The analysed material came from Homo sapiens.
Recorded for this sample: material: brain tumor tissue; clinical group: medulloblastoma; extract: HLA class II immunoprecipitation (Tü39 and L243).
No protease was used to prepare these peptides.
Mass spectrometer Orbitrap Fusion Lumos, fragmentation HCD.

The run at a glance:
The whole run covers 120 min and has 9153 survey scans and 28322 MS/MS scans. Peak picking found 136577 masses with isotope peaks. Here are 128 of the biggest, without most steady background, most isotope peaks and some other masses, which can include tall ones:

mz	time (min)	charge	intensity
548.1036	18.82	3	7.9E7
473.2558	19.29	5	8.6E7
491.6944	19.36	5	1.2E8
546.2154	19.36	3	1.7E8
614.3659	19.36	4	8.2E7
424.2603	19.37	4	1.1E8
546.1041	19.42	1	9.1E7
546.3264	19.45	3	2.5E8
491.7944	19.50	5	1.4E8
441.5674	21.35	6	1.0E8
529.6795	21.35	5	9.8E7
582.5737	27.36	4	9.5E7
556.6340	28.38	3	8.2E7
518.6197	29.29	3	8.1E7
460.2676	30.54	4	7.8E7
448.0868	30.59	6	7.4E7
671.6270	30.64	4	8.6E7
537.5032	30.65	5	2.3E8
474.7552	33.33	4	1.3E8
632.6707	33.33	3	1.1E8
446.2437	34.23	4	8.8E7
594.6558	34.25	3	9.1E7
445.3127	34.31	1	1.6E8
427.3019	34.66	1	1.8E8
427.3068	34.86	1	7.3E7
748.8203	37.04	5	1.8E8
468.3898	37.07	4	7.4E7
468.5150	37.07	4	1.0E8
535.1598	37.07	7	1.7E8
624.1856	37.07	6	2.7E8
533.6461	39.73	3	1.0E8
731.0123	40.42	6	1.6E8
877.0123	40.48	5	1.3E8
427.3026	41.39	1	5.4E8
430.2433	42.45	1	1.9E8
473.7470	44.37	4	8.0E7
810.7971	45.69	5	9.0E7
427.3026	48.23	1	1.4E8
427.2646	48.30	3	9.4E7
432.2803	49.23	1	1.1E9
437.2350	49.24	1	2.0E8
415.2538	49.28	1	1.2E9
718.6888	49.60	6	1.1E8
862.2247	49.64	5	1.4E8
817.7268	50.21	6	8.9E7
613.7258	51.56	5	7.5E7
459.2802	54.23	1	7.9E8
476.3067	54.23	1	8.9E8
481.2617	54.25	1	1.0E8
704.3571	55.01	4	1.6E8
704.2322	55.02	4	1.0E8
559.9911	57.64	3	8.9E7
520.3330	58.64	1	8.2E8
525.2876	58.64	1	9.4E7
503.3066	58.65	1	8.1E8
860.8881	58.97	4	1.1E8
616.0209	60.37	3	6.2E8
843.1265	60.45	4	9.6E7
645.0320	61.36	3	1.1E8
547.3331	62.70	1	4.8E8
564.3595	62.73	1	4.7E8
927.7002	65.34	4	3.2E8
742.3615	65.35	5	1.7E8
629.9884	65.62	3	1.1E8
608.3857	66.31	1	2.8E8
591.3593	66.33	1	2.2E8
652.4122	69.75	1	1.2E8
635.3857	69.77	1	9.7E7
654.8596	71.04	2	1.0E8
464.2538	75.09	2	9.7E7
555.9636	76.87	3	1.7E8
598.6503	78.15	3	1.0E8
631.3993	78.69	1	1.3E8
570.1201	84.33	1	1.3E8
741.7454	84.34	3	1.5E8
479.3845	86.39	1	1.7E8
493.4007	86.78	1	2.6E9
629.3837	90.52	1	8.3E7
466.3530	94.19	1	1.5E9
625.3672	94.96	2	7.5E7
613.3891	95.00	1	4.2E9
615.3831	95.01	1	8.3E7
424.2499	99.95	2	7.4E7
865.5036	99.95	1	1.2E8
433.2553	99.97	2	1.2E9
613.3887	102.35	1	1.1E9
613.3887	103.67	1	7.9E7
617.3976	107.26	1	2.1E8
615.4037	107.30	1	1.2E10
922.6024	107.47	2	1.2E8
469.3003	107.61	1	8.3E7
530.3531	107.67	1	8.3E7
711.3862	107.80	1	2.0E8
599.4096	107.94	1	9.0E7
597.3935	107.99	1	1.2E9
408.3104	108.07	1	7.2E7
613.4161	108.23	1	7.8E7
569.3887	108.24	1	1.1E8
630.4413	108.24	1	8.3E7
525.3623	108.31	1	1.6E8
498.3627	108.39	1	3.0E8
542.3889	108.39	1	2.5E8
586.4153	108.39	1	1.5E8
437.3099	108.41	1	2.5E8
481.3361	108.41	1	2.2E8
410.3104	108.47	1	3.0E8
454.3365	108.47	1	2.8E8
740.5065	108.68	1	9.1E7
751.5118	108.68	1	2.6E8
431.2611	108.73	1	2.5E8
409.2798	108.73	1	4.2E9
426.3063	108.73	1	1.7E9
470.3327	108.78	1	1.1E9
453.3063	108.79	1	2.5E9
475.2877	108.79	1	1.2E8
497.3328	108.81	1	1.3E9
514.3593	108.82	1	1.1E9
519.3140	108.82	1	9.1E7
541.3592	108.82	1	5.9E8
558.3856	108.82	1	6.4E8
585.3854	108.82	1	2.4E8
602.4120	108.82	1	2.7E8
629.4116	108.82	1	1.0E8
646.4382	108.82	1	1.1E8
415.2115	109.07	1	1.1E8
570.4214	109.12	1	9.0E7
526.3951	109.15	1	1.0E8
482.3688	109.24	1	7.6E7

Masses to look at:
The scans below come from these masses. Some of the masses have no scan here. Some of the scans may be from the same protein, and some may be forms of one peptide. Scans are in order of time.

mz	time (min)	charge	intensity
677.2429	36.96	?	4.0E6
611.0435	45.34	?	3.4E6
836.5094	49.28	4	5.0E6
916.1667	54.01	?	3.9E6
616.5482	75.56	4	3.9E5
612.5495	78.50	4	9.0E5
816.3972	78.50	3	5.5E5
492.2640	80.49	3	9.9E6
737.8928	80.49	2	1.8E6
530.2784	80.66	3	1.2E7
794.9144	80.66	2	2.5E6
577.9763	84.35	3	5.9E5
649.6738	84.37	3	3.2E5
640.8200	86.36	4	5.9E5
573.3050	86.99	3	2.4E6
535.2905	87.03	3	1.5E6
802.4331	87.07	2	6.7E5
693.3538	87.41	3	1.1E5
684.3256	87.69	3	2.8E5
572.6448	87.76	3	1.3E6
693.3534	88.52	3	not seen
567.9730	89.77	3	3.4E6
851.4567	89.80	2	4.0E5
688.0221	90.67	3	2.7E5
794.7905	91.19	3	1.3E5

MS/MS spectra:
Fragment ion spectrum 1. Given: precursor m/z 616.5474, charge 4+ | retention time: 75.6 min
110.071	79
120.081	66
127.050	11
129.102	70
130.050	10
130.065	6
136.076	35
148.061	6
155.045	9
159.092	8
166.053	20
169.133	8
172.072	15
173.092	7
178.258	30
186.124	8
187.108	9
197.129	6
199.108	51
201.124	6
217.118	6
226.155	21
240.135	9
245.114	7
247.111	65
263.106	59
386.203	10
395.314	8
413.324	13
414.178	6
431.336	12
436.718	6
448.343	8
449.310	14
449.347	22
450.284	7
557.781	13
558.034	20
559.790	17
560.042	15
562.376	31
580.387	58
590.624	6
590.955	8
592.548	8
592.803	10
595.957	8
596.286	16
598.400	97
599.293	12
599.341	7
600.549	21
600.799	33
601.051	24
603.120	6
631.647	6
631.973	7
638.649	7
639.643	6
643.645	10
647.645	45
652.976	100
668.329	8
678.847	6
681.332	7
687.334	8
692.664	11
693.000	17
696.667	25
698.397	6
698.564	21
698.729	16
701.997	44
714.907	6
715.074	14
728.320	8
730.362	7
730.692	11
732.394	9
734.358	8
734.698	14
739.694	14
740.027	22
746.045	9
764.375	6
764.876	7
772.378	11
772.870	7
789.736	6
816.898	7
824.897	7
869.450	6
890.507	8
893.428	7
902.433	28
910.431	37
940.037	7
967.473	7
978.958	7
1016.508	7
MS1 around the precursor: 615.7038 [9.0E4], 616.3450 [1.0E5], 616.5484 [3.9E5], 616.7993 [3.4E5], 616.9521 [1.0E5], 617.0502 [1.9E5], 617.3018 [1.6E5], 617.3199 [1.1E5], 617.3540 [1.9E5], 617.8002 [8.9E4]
Fragment assignments: {"110.07": "imm(H)", "120.08": "imm(F)", "155.05": "b2-NH3", "166.05": "y1", "172.07": "b2", "199.11": "y2-CH4SO", "263.11": "y2", "414.18": "int(FEH)", "600.55": "p-CH4SO 4+", "600.80": "p-CH4SO 4+ isotope", "601.05": "p-CH4SO 4+ 2nd isotope", "647.65": "b17 3+", "696.67": "b18 3+", "728.32": "b7", "734.36": "b19 3+", "734.70": "b19 3+ isotope", "764.38": "b14 2+", "764.88": "b14 2+ isotope", "893.43": "b16-H2O 2+", "902.43": "b16 2+"}
Best candidate: GNPKSDEMNVKVLDFEHFLPM[Oxidation] (very likely, 85%) / other (long shot, 15%)
Source protein: Myosin light polypeptide 6 (MYL6, P60660)

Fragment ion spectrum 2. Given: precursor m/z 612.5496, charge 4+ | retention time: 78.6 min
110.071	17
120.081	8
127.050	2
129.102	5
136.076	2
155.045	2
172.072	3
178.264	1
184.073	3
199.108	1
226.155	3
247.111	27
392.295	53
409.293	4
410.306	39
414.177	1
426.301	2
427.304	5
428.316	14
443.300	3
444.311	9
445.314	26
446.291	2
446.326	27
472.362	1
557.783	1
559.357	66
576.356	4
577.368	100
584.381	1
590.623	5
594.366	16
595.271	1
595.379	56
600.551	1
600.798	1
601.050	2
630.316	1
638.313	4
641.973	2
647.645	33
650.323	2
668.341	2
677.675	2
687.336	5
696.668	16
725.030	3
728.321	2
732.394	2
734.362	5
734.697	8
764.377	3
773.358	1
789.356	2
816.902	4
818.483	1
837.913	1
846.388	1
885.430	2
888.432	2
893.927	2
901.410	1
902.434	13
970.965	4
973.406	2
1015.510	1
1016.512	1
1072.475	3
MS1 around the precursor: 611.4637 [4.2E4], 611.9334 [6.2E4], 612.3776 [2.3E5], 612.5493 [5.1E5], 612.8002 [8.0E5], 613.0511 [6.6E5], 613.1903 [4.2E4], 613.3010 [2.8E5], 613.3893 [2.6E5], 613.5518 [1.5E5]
Relative to scan 1, the neutral mass is about 15.99 Da lighter. Shared peaks include that scan's b2, b7, b14 2+, b16 2+, b17 3+, b18 3+ and b19 3+. Shifted by that mass: that scan's y2 to 247.11.
Fragment assignments: {"110.07": "imm(H)", "120.08": "imm(F)", "155.05": "b2-NH3", "172.07": "b2", "247.11": "y2", "414.18": "int(FEH)", "647.65": "b17 3+", "650.32": "b12 2+", "696.67": "b18 3+", "728.32": "b7", "734.36": "b19 3+", "734.70": "b19 3+ isotope", "764.38": "b14 2+", "837.91": "b15 2+", "893.93": "b16-NH3 2+", "902.43": "b16 2+", "970.97": "b17 2+", "973.41": "b9", "1072.48": "b10"}
Best candidate: GNPKSDEMNVKVLDFEHFLPM (near certain, 99%)
Source protein: Myosin light polypeptide 6 (MYL6, P60660)

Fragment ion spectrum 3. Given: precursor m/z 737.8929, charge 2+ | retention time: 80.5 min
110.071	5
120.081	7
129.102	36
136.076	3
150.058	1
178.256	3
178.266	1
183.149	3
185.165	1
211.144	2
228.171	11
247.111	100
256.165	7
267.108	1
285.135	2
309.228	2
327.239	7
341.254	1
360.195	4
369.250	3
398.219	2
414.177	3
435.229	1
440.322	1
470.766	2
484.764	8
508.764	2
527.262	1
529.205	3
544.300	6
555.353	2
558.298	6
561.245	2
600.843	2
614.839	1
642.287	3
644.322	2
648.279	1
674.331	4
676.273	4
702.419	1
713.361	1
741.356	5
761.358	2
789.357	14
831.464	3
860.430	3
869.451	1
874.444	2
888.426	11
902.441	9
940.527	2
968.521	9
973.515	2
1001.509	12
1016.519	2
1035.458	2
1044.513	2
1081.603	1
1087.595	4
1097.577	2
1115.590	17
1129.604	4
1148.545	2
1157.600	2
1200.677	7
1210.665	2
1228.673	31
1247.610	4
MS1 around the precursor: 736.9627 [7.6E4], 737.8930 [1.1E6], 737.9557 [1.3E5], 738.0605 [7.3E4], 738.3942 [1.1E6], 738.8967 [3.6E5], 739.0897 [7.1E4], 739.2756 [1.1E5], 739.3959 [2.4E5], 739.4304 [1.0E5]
Fragment assignments: {"110.07": "imm(H)", "120.08": "imm(F)", "150.06": "y1", "211.14": "b2-NH3", "228.17": "b2", "247.11": "y2", "267.11": "int(EH)", "285.14": "int(HF)", "309.23": "b3-H2O", "327.24": "b3", "341.25": "int(KVL)", "360.20": "y3", "398.22": "int(HFL)", "414.18": "int(FEH)", "440.32": "b4", "484.76": "b8 2+", "527.26": "int(EHFL)", "529.21": "int(DFEH)", "555.35": "b5", "558.30": "b9 2+", "561.25": "int(FEHF)", "614.84": "b10 2+", "644.32": "y5", "702.42": "b6", "831.46": "b7", "940.53": "a8", "968.52": "b8", "1035.46": "y8", "1087.60": "a9", "1097.58": "b9-H2O", "1115.59": "b9", "1148.55": "y9", "1200.68": "a10", "1210.67": "b10-H2O", "1228.67": "b10", "1247.61": "y10"}
Best candidate: VKVLDFEHFLPM (near certain, 99%)
Source protein: Myosin light polypeptide 6 (MYL6, P60660)

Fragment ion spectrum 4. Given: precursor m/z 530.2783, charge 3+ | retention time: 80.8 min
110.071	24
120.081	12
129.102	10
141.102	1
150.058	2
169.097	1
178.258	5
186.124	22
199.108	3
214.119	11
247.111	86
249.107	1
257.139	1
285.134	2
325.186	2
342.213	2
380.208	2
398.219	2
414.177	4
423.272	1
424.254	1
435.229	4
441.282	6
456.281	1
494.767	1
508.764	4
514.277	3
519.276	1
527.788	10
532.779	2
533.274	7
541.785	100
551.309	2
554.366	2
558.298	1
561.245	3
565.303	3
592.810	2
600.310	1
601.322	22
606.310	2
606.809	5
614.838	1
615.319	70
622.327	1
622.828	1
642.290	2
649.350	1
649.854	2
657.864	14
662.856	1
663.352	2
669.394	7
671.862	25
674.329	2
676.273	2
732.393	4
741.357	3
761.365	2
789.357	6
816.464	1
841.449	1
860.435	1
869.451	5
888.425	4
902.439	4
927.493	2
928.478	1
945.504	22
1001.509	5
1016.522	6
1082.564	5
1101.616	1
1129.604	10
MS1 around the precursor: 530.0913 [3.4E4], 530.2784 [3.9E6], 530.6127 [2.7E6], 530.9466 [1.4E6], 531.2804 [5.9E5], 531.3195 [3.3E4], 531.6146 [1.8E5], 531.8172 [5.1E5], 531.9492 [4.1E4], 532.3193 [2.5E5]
Relative to scan 3, the neutral mass is about 114.04 Da heavier. Recurring here: that scan's y1 and y2. Moved by the same mass: scan 3's b2 to 342.21 (b3 here), b3 to 441.28 (b4 here), b4 to 554.37 (b5 here), b5 to 669.39 (b6 here), b6 to 816.46 (b7 here).
Fragment assignments: {"110.07": "imm(H)", "120.08": "imm(F)", "150.06": "y1", "186.12": "a2", "214.12": "b2", "247.11": "y2", "257.14": "int(HF-CO)", "285.13": "int(HF)", "325.19": "b3-NH3", "342.21": "b3", "398.22": "int(HFL)", "414.18": "int(FEH)", "423.27": "b4-H2O", "424.25": "b4-NH3", "441.28": "b4", "456.28": "int(KVLD)", "532.78": "b9-H2O 2+", "533.27": "b9-NH3 2+", "541.79": "b9 2+", "554.37": "b5", "561.25": "int(FEHF)", "606.31": "b10-H2O 2+", "606.81": "b10-NH3 2+", "615.32": "b10 2+", "662.86": "b11-H2O 2+", "663.35": "b11-NH3 2+", "669.39": "b6", "671.86": "b11 2+", "816.46": "b7", "927.49": "b8-H2O", "928.48": "b8-NH3", "945.50": "b8", "1082.56": "b9"}
Best candidate: NVKVLDFEHFLPM (near certain, 99%)
Source protein: Myosin light polypeptide 6 (MYL6, P60660)

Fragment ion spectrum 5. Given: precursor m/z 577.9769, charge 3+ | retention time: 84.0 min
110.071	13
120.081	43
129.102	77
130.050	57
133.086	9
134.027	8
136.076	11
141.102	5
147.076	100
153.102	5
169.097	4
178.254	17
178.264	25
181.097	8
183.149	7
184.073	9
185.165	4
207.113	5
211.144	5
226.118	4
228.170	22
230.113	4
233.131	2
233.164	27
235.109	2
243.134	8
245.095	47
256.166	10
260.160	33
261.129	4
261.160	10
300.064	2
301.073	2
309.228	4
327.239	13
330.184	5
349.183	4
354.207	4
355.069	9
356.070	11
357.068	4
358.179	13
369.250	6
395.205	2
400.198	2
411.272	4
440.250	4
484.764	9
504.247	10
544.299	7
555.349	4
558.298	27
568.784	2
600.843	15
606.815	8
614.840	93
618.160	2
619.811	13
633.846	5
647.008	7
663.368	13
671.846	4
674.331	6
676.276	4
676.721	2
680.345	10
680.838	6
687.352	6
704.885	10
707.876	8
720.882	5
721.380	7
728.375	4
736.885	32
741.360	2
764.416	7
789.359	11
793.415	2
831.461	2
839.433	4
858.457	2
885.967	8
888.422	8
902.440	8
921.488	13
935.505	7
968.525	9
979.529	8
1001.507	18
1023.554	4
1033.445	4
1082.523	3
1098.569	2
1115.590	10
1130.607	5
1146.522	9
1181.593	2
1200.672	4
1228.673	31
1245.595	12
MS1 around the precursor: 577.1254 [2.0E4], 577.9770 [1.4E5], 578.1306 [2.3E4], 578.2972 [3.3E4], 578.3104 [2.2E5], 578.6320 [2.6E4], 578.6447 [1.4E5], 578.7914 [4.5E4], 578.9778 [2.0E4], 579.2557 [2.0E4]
Relative to scan 3, this peptide measures about 257.14 Da heavier. Recurring here: that scan's b5, b7, b8, b8 2+, b9, b9 2+, b10 and b10 2+. Shifted by that mass: scan 3's y2 to 504.25 (y4 here).
Fragment assignments: {"110.07": "imm(H)", "120.08": "imm(F)", "130.05": "y1-NH3", "147.08": "y1", "211.14": "b2-NH3", "228.17": "b2", "233.13": "int(M[Oxidation]L-CO)", "233.16": "int(FL-CO)", "243.13": "y2-NH3", "245.10": "int(PM[Oxidation])", "260.16": "y2", "261.13": "int(M[Oxidation]L)", "261.16": "int(FL)", "309.23": "b3-H2O", "327.24": "b3", "358.18": "int(LPM[Oxidation])", "440.25": "y4-CH4SO", "484.76": "b8 2+", "504.25": "y4", "555.35": "b5", "558.30": "b9 2+", "614.84": "b10 2+", "663.37": "b11 2+", "728.38": "b12-NH3 2+", "736.89": "b12 2+", "831.46": "b7", "968.53": "b8", "1098.57": "b9-NH3", "1115.59": "b9", "1200.67": "a10", "1228.67": "b10"}
Best candidate: VKVLDFEHFLPM[Oxidation]LQ (near certain, 99%)
Source protein: Myosin light polypeptide 6 (MYL6, P60660)

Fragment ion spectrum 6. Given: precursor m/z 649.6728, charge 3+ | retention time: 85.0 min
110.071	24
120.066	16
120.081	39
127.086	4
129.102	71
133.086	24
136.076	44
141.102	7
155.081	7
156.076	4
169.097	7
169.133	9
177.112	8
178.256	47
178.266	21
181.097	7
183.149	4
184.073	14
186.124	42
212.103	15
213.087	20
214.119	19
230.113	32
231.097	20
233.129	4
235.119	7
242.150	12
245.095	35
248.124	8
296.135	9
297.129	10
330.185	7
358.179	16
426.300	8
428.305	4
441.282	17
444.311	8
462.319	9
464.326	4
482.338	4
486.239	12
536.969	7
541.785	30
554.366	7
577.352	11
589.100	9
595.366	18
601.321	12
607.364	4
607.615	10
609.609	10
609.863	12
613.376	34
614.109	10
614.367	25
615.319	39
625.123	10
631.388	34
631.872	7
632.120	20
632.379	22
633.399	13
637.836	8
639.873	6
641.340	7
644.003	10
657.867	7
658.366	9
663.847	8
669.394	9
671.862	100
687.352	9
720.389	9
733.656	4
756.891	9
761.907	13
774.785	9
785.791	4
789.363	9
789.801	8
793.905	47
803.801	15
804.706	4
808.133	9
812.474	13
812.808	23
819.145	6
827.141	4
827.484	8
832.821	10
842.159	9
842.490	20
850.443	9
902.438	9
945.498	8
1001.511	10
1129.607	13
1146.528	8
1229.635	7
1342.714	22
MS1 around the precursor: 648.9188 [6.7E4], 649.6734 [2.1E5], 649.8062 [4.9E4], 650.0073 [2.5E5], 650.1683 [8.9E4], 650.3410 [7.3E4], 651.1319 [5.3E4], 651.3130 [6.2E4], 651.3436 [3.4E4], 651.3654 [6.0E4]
Relative to scan 4, the neutral mass is about 358.18 Da heavier. Recurring here: that scan's b2, b4, b5, b6, b8, b9 2+, b10 2+ and b11 2+.
Fragment assignments: {"110.07": "imm(H)", "120.07": "y1", "120.08": "imm(F)", "186.12": "a2", "214.12": "b2", "230.11": "y2-H2O", "231.10": "y2-NH3", "248.12": "y2", "358.18": "int(LPM[Oxidation])", "441.28": "b4", "486.24": "int(PM[Oxidation]LQ)", "541.79": "b9 2+", "554.37": "b5", "615.32": "b10 2+", "644.00": "p-NH3 3+", "669.39": "b6", "671.86": "b11 2+", "720.39": "b12 2+", "793.91": "b13 2+", "850.44": "b14 2+", "945.50": "b8", "1229.64": "b10", "1342.71": "b11"}
Best candidate: NVKVLDFEHFLPM[Oxidation]LQT (near certain, 99%)
Source protein: Myosin light polypeptide 6 (MYL6, P60660)

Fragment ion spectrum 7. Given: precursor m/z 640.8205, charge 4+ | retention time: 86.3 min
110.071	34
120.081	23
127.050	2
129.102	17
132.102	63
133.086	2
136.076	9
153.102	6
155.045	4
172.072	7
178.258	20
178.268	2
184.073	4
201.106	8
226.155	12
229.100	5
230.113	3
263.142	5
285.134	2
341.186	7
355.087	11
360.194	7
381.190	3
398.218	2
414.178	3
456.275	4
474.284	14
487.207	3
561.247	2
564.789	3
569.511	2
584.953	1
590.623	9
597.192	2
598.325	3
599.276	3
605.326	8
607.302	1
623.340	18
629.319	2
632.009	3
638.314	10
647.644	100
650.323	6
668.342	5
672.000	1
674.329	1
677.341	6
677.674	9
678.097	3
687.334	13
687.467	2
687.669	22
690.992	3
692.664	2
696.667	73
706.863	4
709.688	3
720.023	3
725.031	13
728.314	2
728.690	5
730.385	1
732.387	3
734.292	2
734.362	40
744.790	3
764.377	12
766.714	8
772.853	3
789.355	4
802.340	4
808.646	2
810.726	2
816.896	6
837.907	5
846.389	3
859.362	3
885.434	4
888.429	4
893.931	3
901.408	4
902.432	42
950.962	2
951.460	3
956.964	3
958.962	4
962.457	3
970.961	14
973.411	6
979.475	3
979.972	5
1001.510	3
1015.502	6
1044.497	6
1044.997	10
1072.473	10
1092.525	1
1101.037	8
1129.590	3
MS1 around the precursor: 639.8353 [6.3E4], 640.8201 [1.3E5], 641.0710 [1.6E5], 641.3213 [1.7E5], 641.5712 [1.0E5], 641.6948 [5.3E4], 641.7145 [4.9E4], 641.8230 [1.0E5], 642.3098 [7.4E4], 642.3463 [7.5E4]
Against scan 2, this peptide measures about 113.08 Da heavier. Recurring here: scan 2's b12 2+, b14 2+, b15 2+, b16 2+, b17 2+, b17 3+, b18 3+ and b19 3+. Moved by the same mass: scan 2's y2 to 360.19 (y3 here).
Fragment assignments: {"110.07": "imm(H)", "120.08": "imm(F)", "132.10": "y1", "155.05": "b2-NH3", "172.07": "b2", "201.11": "int(PM-CO)", "226.16": "int(PK)", "229.10": "int(PM)", "263.14": "y2", "285.13": "int(HF)", "360.19": "y3", "398.22": "int(HFL)", "414.18": "int(FEH)", "487.21": "b9 2+", "561.25": "int(FEHF)", "599.28": "b6", "647.64": "b17 3+", "650.32": "b12 2+", "696.67": "b18 3+", "706.86": "b13 2+", "728.31": "b7", "734.36": "b19 3+", "764.38": "b14 2+", "766.71": "b20 3+", "837.91": "b15 2+", "859.36": "b8", "902.43": "b16 2+", "962.46": "b17-NH3 2+", "970.96": "b17 2+", "973.41": "b9", "1015.50": "y8-H2O", "1044.50": "b18 2+", "1045.00": "b18 2+ isotope", "1072.47": "b10", "1092.53": "b19-NH3 2+", "1101.04": "b19 2+"}
Best candidate: GNPKSDEMNVKVLDFEHFLPML (near certain, 99%)
Source protein: Myosin light polypeptide 6 (MYL6, P60660)

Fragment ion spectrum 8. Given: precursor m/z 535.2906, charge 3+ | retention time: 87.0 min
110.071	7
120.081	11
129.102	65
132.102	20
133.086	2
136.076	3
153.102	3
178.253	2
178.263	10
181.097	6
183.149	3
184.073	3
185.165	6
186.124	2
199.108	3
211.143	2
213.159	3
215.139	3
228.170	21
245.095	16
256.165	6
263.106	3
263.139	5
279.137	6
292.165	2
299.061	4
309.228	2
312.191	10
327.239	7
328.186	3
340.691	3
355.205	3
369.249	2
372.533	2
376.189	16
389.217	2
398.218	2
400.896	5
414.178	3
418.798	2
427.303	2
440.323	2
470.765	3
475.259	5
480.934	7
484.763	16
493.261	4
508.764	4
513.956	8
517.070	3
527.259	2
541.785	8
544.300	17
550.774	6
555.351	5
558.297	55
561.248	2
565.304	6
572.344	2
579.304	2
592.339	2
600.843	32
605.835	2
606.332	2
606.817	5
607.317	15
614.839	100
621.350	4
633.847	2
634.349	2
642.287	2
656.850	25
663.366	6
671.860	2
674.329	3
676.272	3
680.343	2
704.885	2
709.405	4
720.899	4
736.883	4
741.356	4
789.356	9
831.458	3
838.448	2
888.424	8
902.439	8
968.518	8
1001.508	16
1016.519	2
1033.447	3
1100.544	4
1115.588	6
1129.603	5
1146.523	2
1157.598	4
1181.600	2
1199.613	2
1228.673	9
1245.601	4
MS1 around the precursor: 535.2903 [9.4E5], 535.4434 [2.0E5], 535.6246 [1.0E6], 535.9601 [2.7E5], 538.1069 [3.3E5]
Against scan 5, this peptide measures about 128.06 Da lighter. Recurring here: scan 5's b8, b8 2+, b9, b9 2+, b10, b10 2+, b11 2+ and b12 2+. Moved by the same mass: scan 5's y2 to 132.10 (y1 here), y4 to 376.19 (y3 here).
Fragment assignments: {"110.07": "imm(H)", "120.08": "imm(F)", "132.10": "y1", "185.17": "int(VL-CO)", "211.14": "b2-NH3", "213.16": "int(VL)", "215.14": "y2-CH4SO", "228.17": "b2", "245.10": "int(PM[Oxidation])", "279.14": "y2", "309.23": "b3-H2O", "312.19": "y3-CH4SO", "327.24": "b3", "328.19": "int(VLD)", "376.19": "y3", "398.22": "int(HFL)", "414.18": "int(FEH)", "440.32": "b4", "484.76": "b8 2+", "513.96": "p-CH4SO 3+", "527.26": "int(EHFL)", "555.35": "b5", "558.30": "b9 2+", "561.25": "int(FEHF)", "572.34": "y5-CH4SO", "605.84": "b10-H2O 2+", "606.33": "b10-NH3 2+", "614.84": "b10 2+", "663.37": "b11 2+", "709.41": "y6-CH4SO", "736.88": "b12 2+", "831.46": "b7", "838.45": "y7-CH4SO", "902.44": "y7", "968.52": "b8", "1100.54": "y9-CH4SO", "1115.59": "b9", "1146.52": "y9-H2O", "1228.67": "b10"}
Best candidate: VKVLDFEHFLPM[Oxidation]L (near certain, 99%)
Source protein: Myosin light polypeptide 6 (MYL6, P60660)

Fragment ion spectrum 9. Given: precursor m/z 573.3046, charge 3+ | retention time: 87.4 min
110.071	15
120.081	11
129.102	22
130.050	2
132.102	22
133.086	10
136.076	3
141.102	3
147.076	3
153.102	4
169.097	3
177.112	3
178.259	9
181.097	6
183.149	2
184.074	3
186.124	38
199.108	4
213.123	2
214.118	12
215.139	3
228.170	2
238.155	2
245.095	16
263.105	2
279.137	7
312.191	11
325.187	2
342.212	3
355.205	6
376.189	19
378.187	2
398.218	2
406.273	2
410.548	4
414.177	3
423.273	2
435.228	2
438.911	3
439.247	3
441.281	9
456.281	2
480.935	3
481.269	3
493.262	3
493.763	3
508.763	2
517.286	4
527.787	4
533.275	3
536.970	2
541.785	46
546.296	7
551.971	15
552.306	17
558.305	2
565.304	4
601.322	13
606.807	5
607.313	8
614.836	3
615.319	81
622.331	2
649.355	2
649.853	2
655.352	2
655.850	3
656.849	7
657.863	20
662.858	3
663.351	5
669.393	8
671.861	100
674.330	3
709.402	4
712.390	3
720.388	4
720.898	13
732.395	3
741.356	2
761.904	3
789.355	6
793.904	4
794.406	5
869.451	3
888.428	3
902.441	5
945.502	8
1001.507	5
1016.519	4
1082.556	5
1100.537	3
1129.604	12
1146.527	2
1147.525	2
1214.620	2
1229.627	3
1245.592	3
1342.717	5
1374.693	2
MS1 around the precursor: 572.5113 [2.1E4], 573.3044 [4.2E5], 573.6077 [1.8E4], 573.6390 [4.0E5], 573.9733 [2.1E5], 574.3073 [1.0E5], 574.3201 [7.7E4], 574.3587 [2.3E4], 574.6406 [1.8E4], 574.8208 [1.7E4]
Relative to scan 8, this peptide measures about 114.04 Da heavier. The peaks in common include that scan's y1, y2, y3 and y7. Moved by the same mass: that scan's b2 to 342.21 (b3 here), b3 to 441.28 (b4 here), b5 to 669.39 (b6 here), b7 to 945.50 (b8 here), b8 to 1082.56 (b9 here).
Fragment assignments: {"110.07": "imm(H)", "120.08": "imm(F)", "132.10": "y1", "186.12": "a2", "214.12": "b2", "215.14": "y2-CH4SO", "228.17": "int(VK)", "245.10": "int(PM[Oxidation])", "263.11": "int(DF)", "279.14": "y2", "312.19": "y3-CH4SO", "325.19": "b3-NH3", "342.21": "b3", "376.19": "y3", "398.22": "int(HFL)", "414.18": "int(FEH)", "423.27": "b4-H2O", "441.28": "b4", "456.28": "int(KVLD)", "533.28": "b9-NH3 2+", "541.79": "b9 2+", "551.97": "p-CH4SO 3+", "552.31": "p-CH4SO 3+ isotope", "606.81": "b10-NH3 2+", "615.32": "b10 2+", "662.86": "b11-H2O 2+", "663.35": "b11-NH3 2+", "669.39": "b6", "671.86": "b11 2+", "709.40": "y6-CH4SO", "720.39": "b12 2+", "793.90": "b13 2+", "794.41": "b13 2+ isotope", "902.44": "y7", "945.50": "b8", "1082.56": "b9", "1100.54": "y9-CH4SO", "1146.53": "y9-H2O", "1147.53": "y9-H2O isotope", "1229.63": "b10", "1342.72": "b11"}
Best candidate: NVKVLDFEHFLPM[Oxidation]L (near certain, 99%)
Source protein: Myosin light polypeptide 6 (MYL6, P60660)

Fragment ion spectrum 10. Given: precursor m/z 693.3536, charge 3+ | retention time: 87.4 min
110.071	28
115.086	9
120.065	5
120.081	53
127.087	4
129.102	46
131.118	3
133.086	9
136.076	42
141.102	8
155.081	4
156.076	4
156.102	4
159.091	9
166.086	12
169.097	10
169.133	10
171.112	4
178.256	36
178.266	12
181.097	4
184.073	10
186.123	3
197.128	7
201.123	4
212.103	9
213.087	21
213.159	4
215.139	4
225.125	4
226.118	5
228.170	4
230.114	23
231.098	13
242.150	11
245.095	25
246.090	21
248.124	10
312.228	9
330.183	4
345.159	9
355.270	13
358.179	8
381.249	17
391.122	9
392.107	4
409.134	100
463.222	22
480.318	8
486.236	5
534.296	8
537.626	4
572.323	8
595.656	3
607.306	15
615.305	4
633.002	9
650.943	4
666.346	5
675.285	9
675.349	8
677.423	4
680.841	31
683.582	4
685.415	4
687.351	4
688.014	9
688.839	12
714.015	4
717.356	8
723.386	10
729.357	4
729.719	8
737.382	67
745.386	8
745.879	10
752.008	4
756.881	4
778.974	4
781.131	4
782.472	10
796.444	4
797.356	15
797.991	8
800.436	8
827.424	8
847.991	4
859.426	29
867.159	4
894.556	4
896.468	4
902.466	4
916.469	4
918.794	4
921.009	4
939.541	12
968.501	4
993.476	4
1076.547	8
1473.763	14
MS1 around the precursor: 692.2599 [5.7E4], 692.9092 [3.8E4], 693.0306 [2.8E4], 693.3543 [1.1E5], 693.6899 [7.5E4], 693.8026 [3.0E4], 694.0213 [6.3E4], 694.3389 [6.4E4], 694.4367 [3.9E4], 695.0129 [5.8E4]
Against scan 6, the neutral mass is about 131.04 Da heavier. The peaks in common include scan 6's y1 and y2. Shifted by that mass: scan 6's b2 to 345.16 (b3 here), b4 to 572.32 (b5 here), b5 to 685.42 (b6 here), b6 to 800.44 (b7 here), b8 to 1076.55 (b9 here).
Fragment assignments: {"110.07": "imm(H)", "120.07": "y1", "120.08": "imm(F)", "230.11": "y2-H2O", "231.10": "y2-NH3", "246.09": "b2", "248.12": "y2", "345.16": "b3", "358.18": "int(LPM[Oxidation])", "486.24": "int(PM[Oxidation]LQ)", "572.32": "b5", "607.31": "b10 2+", "680.84": "b11 2+", "685.42": "b6", "687.35": "p-H2O 3+", "737.38": "b12 2+", "800.44": "b7", "859.43": "b14 2+", "1076.55": "b9", "1473.76": "b12"}
Best candidate: MNVKVLDFEHFLPM[Oxidation]LQT (near certain, 99%)
Source protein: Myosin light polypeptide 6 (MYL6, P60660)

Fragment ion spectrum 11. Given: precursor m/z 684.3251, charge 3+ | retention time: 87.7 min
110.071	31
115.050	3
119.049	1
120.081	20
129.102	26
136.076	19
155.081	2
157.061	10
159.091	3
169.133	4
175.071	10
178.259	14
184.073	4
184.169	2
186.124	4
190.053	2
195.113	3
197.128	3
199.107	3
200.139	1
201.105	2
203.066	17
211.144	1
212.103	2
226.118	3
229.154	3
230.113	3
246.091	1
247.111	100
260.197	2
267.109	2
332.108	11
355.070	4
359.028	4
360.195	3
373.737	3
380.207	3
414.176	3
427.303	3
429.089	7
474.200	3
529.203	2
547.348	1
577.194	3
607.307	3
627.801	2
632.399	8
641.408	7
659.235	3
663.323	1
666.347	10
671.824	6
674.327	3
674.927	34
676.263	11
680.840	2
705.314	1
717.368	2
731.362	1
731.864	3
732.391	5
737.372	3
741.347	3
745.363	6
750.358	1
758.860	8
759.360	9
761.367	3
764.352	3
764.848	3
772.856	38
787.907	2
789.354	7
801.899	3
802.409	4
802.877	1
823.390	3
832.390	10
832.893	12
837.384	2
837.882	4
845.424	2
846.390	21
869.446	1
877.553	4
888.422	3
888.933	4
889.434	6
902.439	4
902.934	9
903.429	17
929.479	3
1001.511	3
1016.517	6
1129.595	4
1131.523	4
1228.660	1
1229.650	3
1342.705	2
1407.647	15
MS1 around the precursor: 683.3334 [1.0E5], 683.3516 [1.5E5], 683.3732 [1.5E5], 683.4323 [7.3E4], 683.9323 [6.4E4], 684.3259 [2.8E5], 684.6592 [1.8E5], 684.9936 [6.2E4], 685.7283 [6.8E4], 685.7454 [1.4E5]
Relative to scan 2, this peptide measures about 396.22 Da lighter. Shared peaks include scan 2's y2. Moved by the same mass, divided by the ion's charge: that scan's b7 to 332.11 (b3 here), b9 to 577.19 (b5 here), b10 to 676.26 (b6 here), b17 2+ to 772.86 (b13 2+ here).
Fragment assignments: {"110.07": "imm(H)", "120.08": "imm(F)", "175.07": "a2", "203.07": "b2", "211.14": "int(LP)", "246.09": "int(MN)", "247.11": "y2", "267.11": "int(EH)", "332.11": "b3", "360.20": "y3", "414.18": "int(FEH)", "474.20": "int(EMNV)", "529.20": "int(DFEH)", "577.19": "b5", "659.24": "b6-NH3", "676.26": "b6", "764.35": "b13-NH3 2+", "764.85": "b13-NH3 2+ isotope", "772.86": "b13 2+", "837.38": "b14-H2O 2+", "837.88": "b14-NH3 2+", "846.39": "b14 2+", "902.93": "b15 2+", "903.43": "b8", "1016.52": "b9", "1131.52": "b10", "1407.65": "b12"}
Best candidate: SDEMNVKVLDFEHFLPM (near certain, 99%)
Source protein: Myosin light polypeptide 6 (MYL6, P60660)

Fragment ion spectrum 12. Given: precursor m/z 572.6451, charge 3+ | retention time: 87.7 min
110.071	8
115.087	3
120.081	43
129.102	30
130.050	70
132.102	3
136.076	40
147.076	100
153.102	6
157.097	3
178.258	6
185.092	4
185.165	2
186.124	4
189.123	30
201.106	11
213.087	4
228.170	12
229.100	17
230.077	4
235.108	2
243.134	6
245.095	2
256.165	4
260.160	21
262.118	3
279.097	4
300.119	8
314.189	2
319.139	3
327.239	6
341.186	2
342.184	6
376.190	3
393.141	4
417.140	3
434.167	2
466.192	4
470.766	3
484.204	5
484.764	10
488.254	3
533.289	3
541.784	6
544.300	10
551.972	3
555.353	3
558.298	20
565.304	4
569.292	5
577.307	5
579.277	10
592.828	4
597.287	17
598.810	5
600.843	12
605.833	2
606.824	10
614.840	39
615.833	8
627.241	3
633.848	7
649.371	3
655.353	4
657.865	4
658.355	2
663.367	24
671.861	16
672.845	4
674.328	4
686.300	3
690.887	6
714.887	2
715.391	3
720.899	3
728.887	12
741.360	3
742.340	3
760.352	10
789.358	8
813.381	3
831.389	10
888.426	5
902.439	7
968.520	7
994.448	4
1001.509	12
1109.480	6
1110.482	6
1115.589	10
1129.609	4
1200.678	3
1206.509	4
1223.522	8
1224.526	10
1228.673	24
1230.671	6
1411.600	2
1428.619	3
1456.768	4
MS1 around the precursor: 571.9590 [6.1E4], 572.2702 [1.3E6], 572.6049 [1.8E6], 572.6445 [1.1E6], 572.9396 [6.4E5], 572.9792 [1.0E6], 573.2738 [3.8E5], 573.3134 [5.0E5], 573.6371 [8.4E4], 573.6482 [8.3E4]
Compared with scan 5, this peptide measures about 16.00 Da lighter. The peaks in common include that scan's b8 2+, b9, b9 2+, b10, b10 2+, b11 2+, y1 and y2. Moved by the same mass, divided by the ion's charge: scan 5's b12 2+ to 728.89, y4 to 488.25.
Fragment assignments: {"110.07": "imm(H)", "120.08": "imm(F)", "130.05": "y1-NH3", "147.08": "y1", "201.11": "int(PM-CO)", "228.17": "b2", "229.10": "int(PM)", "243.13": "y2-NH3", "260.16": "y2", "327.24": "b3", "342.18": "int(LPM)", "376.19": "int(LDF)", "484.76": "b8 2+", "488.25": "y4", "555.35": "b5", "558.30": "b9 2+", "605.83": "b10-H2O 2+", "614.84": "b10 2+", "663.37": "b11 2+", "728.89": "b12 2+", "968.52": "b8", "1115.59": "b9", "1200.68": "a10", "1228.67": "b10", "1456.77": "b12"}
Best candidate: VKVLDFEHFLPMLQ (near certain, 99%)
Source protein: Myosin light polypeptide 6 (MYL6, P60660)

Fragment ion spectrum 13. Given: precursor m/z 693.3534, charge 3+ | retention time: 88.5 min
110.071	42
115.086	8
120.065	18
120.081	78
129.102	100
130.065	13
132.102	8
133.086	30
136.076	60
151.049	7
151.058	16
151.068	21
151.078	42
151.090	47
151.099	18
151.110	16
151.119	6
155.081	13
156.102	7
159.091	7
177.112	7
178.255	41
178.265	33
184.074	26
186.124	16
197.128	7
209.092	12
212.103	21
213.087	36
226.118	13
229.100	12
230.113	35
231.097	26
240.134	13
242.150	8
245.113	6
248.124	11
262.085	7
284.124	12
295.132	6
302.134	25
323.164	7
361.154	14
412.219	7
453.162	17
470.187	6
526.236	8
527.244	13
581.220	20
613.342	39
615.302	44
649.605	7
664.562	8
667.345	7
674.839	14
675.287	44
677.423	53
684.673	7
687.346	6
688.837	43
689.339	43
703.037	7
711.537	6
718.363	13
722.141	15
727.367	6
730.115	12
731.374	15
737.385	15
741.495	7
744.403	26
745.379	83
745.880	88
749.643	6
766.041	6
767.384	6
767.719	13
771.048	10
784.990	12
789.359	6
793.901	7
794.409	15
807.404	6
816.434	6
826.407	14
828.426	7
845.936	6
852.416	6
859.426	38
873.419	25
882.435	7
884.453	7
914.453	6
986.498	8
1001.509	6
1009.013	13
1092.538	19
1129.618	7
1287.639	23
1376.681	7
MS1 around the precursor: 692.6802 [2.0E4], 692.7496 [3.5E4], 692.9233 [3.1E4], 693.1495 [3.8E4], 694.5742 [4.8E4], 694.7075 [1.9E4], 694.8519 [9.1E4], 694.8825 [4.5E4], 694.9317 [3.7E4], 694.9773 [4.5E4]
Same precursor as scan 10. A modification may sit on another residue here, which would move the fragments between the two sites. Shared peaks include scan 10's b14 2+, y1 and y2.
Fragment assignments: {"110.07": "imm(H)", "120.07": "y1", "120.08": "imm(F)", "230.11": "y2-H2O", "231.10": "y2-NH3", "248.12": "y2", "262.09": "b2", "361.15": "b3", "615.30": "b10 2+", "687.35": "p-H2O 3+", "688.84": "b11 2+", "689.34": "b11 2+ isotope", "745.38": "b12 2+", "745.88": "y12 2+", "793.90": "b13 2+", "816.43": "b7", "859.43": "b14 2+", "1092.54": "b9", "1376.68": "b11"}
Best candidate: M[Oxidation]NVKVLDFEHFLPMLQT (near certain, 99%)
Source protein: Myosin light polypeptide 6 (MYL6, P60660)

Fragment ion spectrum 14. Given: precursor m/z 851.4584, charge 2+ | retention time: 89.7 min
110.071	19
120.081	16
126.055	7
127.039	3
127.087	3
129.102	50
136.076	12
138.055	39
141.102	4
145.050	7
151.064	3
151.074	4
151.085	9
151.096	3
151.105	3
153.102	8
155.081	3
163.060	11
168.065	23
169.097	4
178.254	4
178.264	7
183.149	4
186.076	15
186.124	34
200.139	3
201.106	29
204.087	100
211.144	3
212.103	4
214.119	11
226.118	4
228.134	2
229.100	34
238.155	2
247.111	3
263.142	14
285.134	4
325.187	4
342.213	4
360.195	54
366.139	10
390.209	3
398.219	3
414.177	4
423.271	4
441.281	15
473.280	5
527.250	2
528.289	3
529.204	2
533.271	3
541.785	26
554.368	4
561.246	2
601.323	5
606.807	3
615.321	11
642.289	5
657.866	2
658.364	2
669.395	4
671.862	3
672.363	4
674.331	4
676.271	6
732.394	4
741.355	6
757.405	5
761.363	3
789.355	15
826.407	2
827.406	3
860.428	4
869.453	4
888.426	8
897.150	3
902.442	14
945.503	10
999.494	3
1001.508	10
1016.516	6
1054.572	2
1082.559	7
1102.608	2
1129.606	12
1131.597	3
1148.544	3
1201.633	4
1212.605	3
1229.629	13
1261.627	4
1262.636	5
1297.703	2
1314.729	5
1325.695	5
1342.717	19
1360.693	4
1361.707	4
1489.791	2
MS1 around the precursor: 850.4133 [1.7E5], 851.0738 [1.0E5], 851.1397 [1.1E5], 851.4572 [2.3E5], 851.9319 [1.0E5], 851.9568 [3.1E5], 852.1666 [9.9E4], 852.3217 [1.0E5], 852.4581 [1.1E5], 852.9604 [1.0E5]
Relative to scan 9, the neutral mass is about 15.99 Da lighter. The peaks in common include that scan's b6, b8, b9, b9 2+, b10, b10 2+, b11 and b11 2+. Moved by the same mass: that scan's y2 to 263.14, y3 to 360.20.
Fragment assignments: {"110.07": "imm(H)", "120.08": "imm(F)", "186.12": "a2", "214.12": "b2", "263.14": "y2", "325.19": "b3-NH3", "342.21": "b3", "360.20": "y3", "398.22": "int(HFL)", "414.18": "int(FEH)", "423.27": "b4-H2O", "441.28": "b4", "473.28": "y4", "529.20": "int(DFEH)", "533.27": "b9-NH3 2+", "541.79": "b9 2+", "554.37": "b5", "561.25": "int(FEHF)", "606.81": "b10-NH3 2+", "615.32": "b10 2+", "669.40": "b6", "671.86": "b11 2+", "672.36": "b11 2+ isotope", "757.41": "y6", "945.50": "b8", "1054.57": "a9", "1082.56": "b9", "1148.54": "y9", "1201.63": "a10", "1212.61": "b10-NH3", "1229.63": "b10", "1261.63": "y10", "1262.64": "y10 isotope", "1325.70": "b11-NH3", "1342.72": "b11", "1360.69": "y11", "1361.71": "y11 isotope"}
Best candidate: NVKVLDFEHFLPML (near certain, 99%)
Source protein: Myosin light polypeptide 6 (MYL6, P60660)

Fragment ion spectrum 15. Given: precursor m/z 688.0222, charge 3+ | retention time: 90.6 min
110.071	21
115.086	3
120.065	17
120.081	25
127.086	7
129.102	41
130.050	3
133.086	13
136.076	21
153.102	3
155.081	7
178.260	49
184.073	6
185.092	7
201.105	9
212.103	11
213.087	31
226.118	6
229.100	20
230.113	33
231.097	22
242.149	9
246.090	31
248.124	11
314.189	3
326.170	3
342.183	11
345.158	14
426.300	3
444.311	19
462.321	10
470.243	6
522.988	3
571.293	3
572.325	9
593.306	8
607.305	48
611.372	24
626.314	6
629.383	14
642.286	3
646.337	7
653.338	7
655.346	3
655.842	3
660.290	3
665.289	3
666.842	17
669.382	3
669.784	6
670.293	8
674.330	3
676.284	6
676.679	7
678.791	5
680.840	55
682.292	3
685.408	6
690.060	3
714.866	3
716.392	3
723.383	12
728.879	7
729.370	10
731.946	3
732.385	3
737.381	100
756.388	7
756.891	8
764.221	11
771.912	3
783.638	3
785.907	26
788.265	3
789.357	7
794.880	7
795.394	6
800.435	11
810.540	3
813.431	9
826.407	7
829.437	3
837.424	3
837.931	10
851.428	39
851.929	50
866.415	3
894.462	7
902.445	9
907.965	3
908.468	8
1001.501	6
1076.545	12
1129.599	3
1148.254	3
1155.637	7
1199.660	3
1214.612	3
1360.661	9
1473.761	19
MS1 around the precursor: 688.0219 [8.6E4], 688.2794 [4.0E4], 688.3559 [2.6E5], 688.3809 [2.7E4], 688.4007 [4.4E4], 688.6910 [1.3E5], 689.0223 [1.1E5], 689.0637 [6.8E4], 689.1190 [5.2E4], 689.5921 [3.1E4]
Against scan 13, this peptide measures about 15.99 Da lighter. Shared peaks include that scan's y1 and y2. Shifted by that mass, divided by the ion's charge: that scan's b2 to 246.09, b3 to 345.16, b7 to 800.44, b9 to 1076.55, b10 2+ to 607.31.
Fragment assignments: {"110.07": "imm(H)", "120.07": "y1", "120.08": "imm(F)", "201.11": "int(PM-CO)", "229.10": "int(PM)", "230.11": "y2-H2O", "231.10": "y2-NH3", "242.15": "int(LQ)", "246.09": "b2", "248.12": "y2", "342.18": "int(LPM)", "345.16": "b3", "470.24": "int(PMLQ)", "571.29": "y5-H2O", "572.33": "b5", "607.31": "b10 2+", "680.84": "b11 2+", "685.41": "b6", "737.38": "b12 2+", "785.91": "b13 2+", "800.44": "b7", "851.43": "b14 2+", "851.93": "b14 2+ isotope", "907.97": "b15 2+", "1076.55": "b9", "1360.66": "b11", "1473.76": "b12"}
Best candidate: MNVKVLDFEHFLPMLQT (near certain, 99%)
Source protein: Myosin light polypeptide 6 (MYL6, P60660)

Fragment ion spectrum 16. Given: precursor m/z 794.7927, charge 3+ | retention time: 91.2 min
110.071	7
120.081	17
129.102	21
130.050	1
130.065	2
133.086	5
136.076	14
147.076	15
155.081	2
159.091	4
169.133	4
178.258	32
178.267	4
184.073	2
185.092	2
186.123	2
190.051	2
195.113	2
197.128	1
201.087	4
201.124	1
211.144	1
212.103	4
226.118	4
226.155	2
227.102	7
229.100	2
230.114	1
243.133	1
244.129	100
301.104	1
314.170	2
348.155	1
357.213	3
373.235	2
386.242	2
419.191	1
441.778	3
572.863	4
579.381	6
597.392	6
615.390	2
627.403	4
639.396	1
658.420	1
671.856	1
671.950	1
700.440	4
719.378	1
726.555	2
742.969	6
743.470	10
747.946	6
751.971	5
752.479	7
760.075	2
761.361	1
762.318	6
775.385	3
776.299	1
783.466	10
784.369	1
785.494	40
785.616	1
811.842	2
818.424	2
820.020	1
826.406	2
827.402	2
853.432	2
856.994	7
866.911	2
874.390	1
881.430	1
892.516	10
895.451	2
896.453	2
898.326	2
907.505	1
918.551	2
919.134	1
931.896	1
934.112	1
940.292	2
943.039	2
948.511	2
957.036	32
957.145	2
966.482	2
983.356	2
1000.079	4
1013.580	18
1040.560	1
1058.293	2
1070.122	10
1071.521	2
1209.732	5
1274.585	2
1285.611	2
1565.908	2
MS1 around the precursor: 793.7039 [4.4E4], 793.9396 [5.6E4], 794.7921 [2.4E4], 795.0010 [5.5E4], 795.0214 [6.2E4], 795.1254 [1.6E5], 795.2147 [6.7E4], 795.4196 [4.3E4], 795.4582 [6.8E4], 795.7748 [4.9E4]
Fragment assignments: {"120.08": "imm(F)", "130.05": "y1-NH3", "147.08": "y1", "159.09": "imm(W)", "201.09": "int(AE)", "211.14": "int(IP)", "226.12": "y2-H2O", "227.10": "y2-NH3", "243.13": "int(EI)", "244.13": "y2", "314.17": "int(AEI)", "348.16": "int(FAE)", "357.21": "y3", "419.19": "int(AFAE)", "639.40": "b6", "747.95": "b13 2+", "752.48": "b7", "783.47": "b14 2+", "856.99": "b15 2+", "892.52": "b16 2+", "957.04": "b17 2+", "1013.58": "b18 2+", "1070.12": "b19 2+", "1209.73": "b11", "1565.91": "b14"}
Best candidate: [Acetyl]-AGRKLALKTIDWVAFAEIIPQ (very likely, 95%)
Source protein: ATP synthase peripheral stalk subunit d, mitochondrial (ATP5PD, O75947)

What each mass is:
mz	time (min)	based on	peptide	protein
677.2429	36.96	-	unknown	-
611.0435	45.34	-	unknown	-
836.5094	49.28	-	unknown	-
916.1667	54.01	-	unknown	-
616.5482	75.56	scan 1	GNPKSDEMNVKVLDFEHFLPM[Oxidation]	MYL6
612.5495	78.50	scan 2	GNPKSDEMNVKVLDFEHFLPM	MYL6
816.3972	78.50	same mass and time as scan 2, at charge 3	GNPKSDEMNVKVLDFEHFLPM	MYL6
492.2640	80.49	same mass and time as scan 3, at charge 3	VKVLDFEHFLPM	MYL6
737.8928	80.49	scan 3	VKVLDFEHFLPM	MYL6
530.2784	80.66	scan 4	NVKVLDFEHFLPM	MYL6
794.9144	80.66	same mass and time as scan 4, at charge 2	NVKVLDFEHFLPM	MYL6
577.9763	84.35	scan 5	VKVLDFEHFLPM[Oxidation]LQ	MYL6
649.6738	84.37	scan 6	NVKVLDFEHFLPM[Oxidation]LQT	MYL6
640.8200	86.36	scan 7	GNPKSDEMNVKVLDFEHFLPML	MYL6
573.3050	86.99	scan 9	NVKVLDFEHFLPM[Oxidation]L	MYL6
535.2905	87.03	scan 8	VKVLDFEHFLPM[Oxidation]L	MYL6
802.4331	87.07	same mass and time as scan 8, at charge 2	VKVLDFEHFLPM[Oxidation]L	MYL6
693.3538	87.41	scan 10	MNVKVLDFEHFLPM[Oxidation]LQT	MYL6
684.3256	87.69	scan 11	SDEMNVKVLDFEHFLPM	MYL6
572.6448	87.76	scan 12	VKVLDFEHFLPMLQ	MYL6
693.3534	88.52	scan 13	M[Oxidation]NVKVLDFEHFLPMLQT	MYL6
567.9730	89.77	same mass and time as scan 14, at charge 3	NVKVLDFEHFLPML	MYL6
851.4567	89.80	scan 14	NVKVLDFEHFLPML	MYL6
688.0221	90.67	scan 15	MNVKVLDFEHFLPMLQT	MYL6
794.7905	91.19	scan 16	[Acetyl]-AGRKLALKTIDWVAFAEIIPQ	ATP5PD

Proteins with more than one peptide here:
- Scans 1, 2, 3, 4, 5, 6, 7, 8, 9, 10, 11, 12, 13, 14 and 15: 10 peptides of Myosin light polypeptide 6 (MYL6, P60660). These scans cover residues 53-76 of its 151 residues.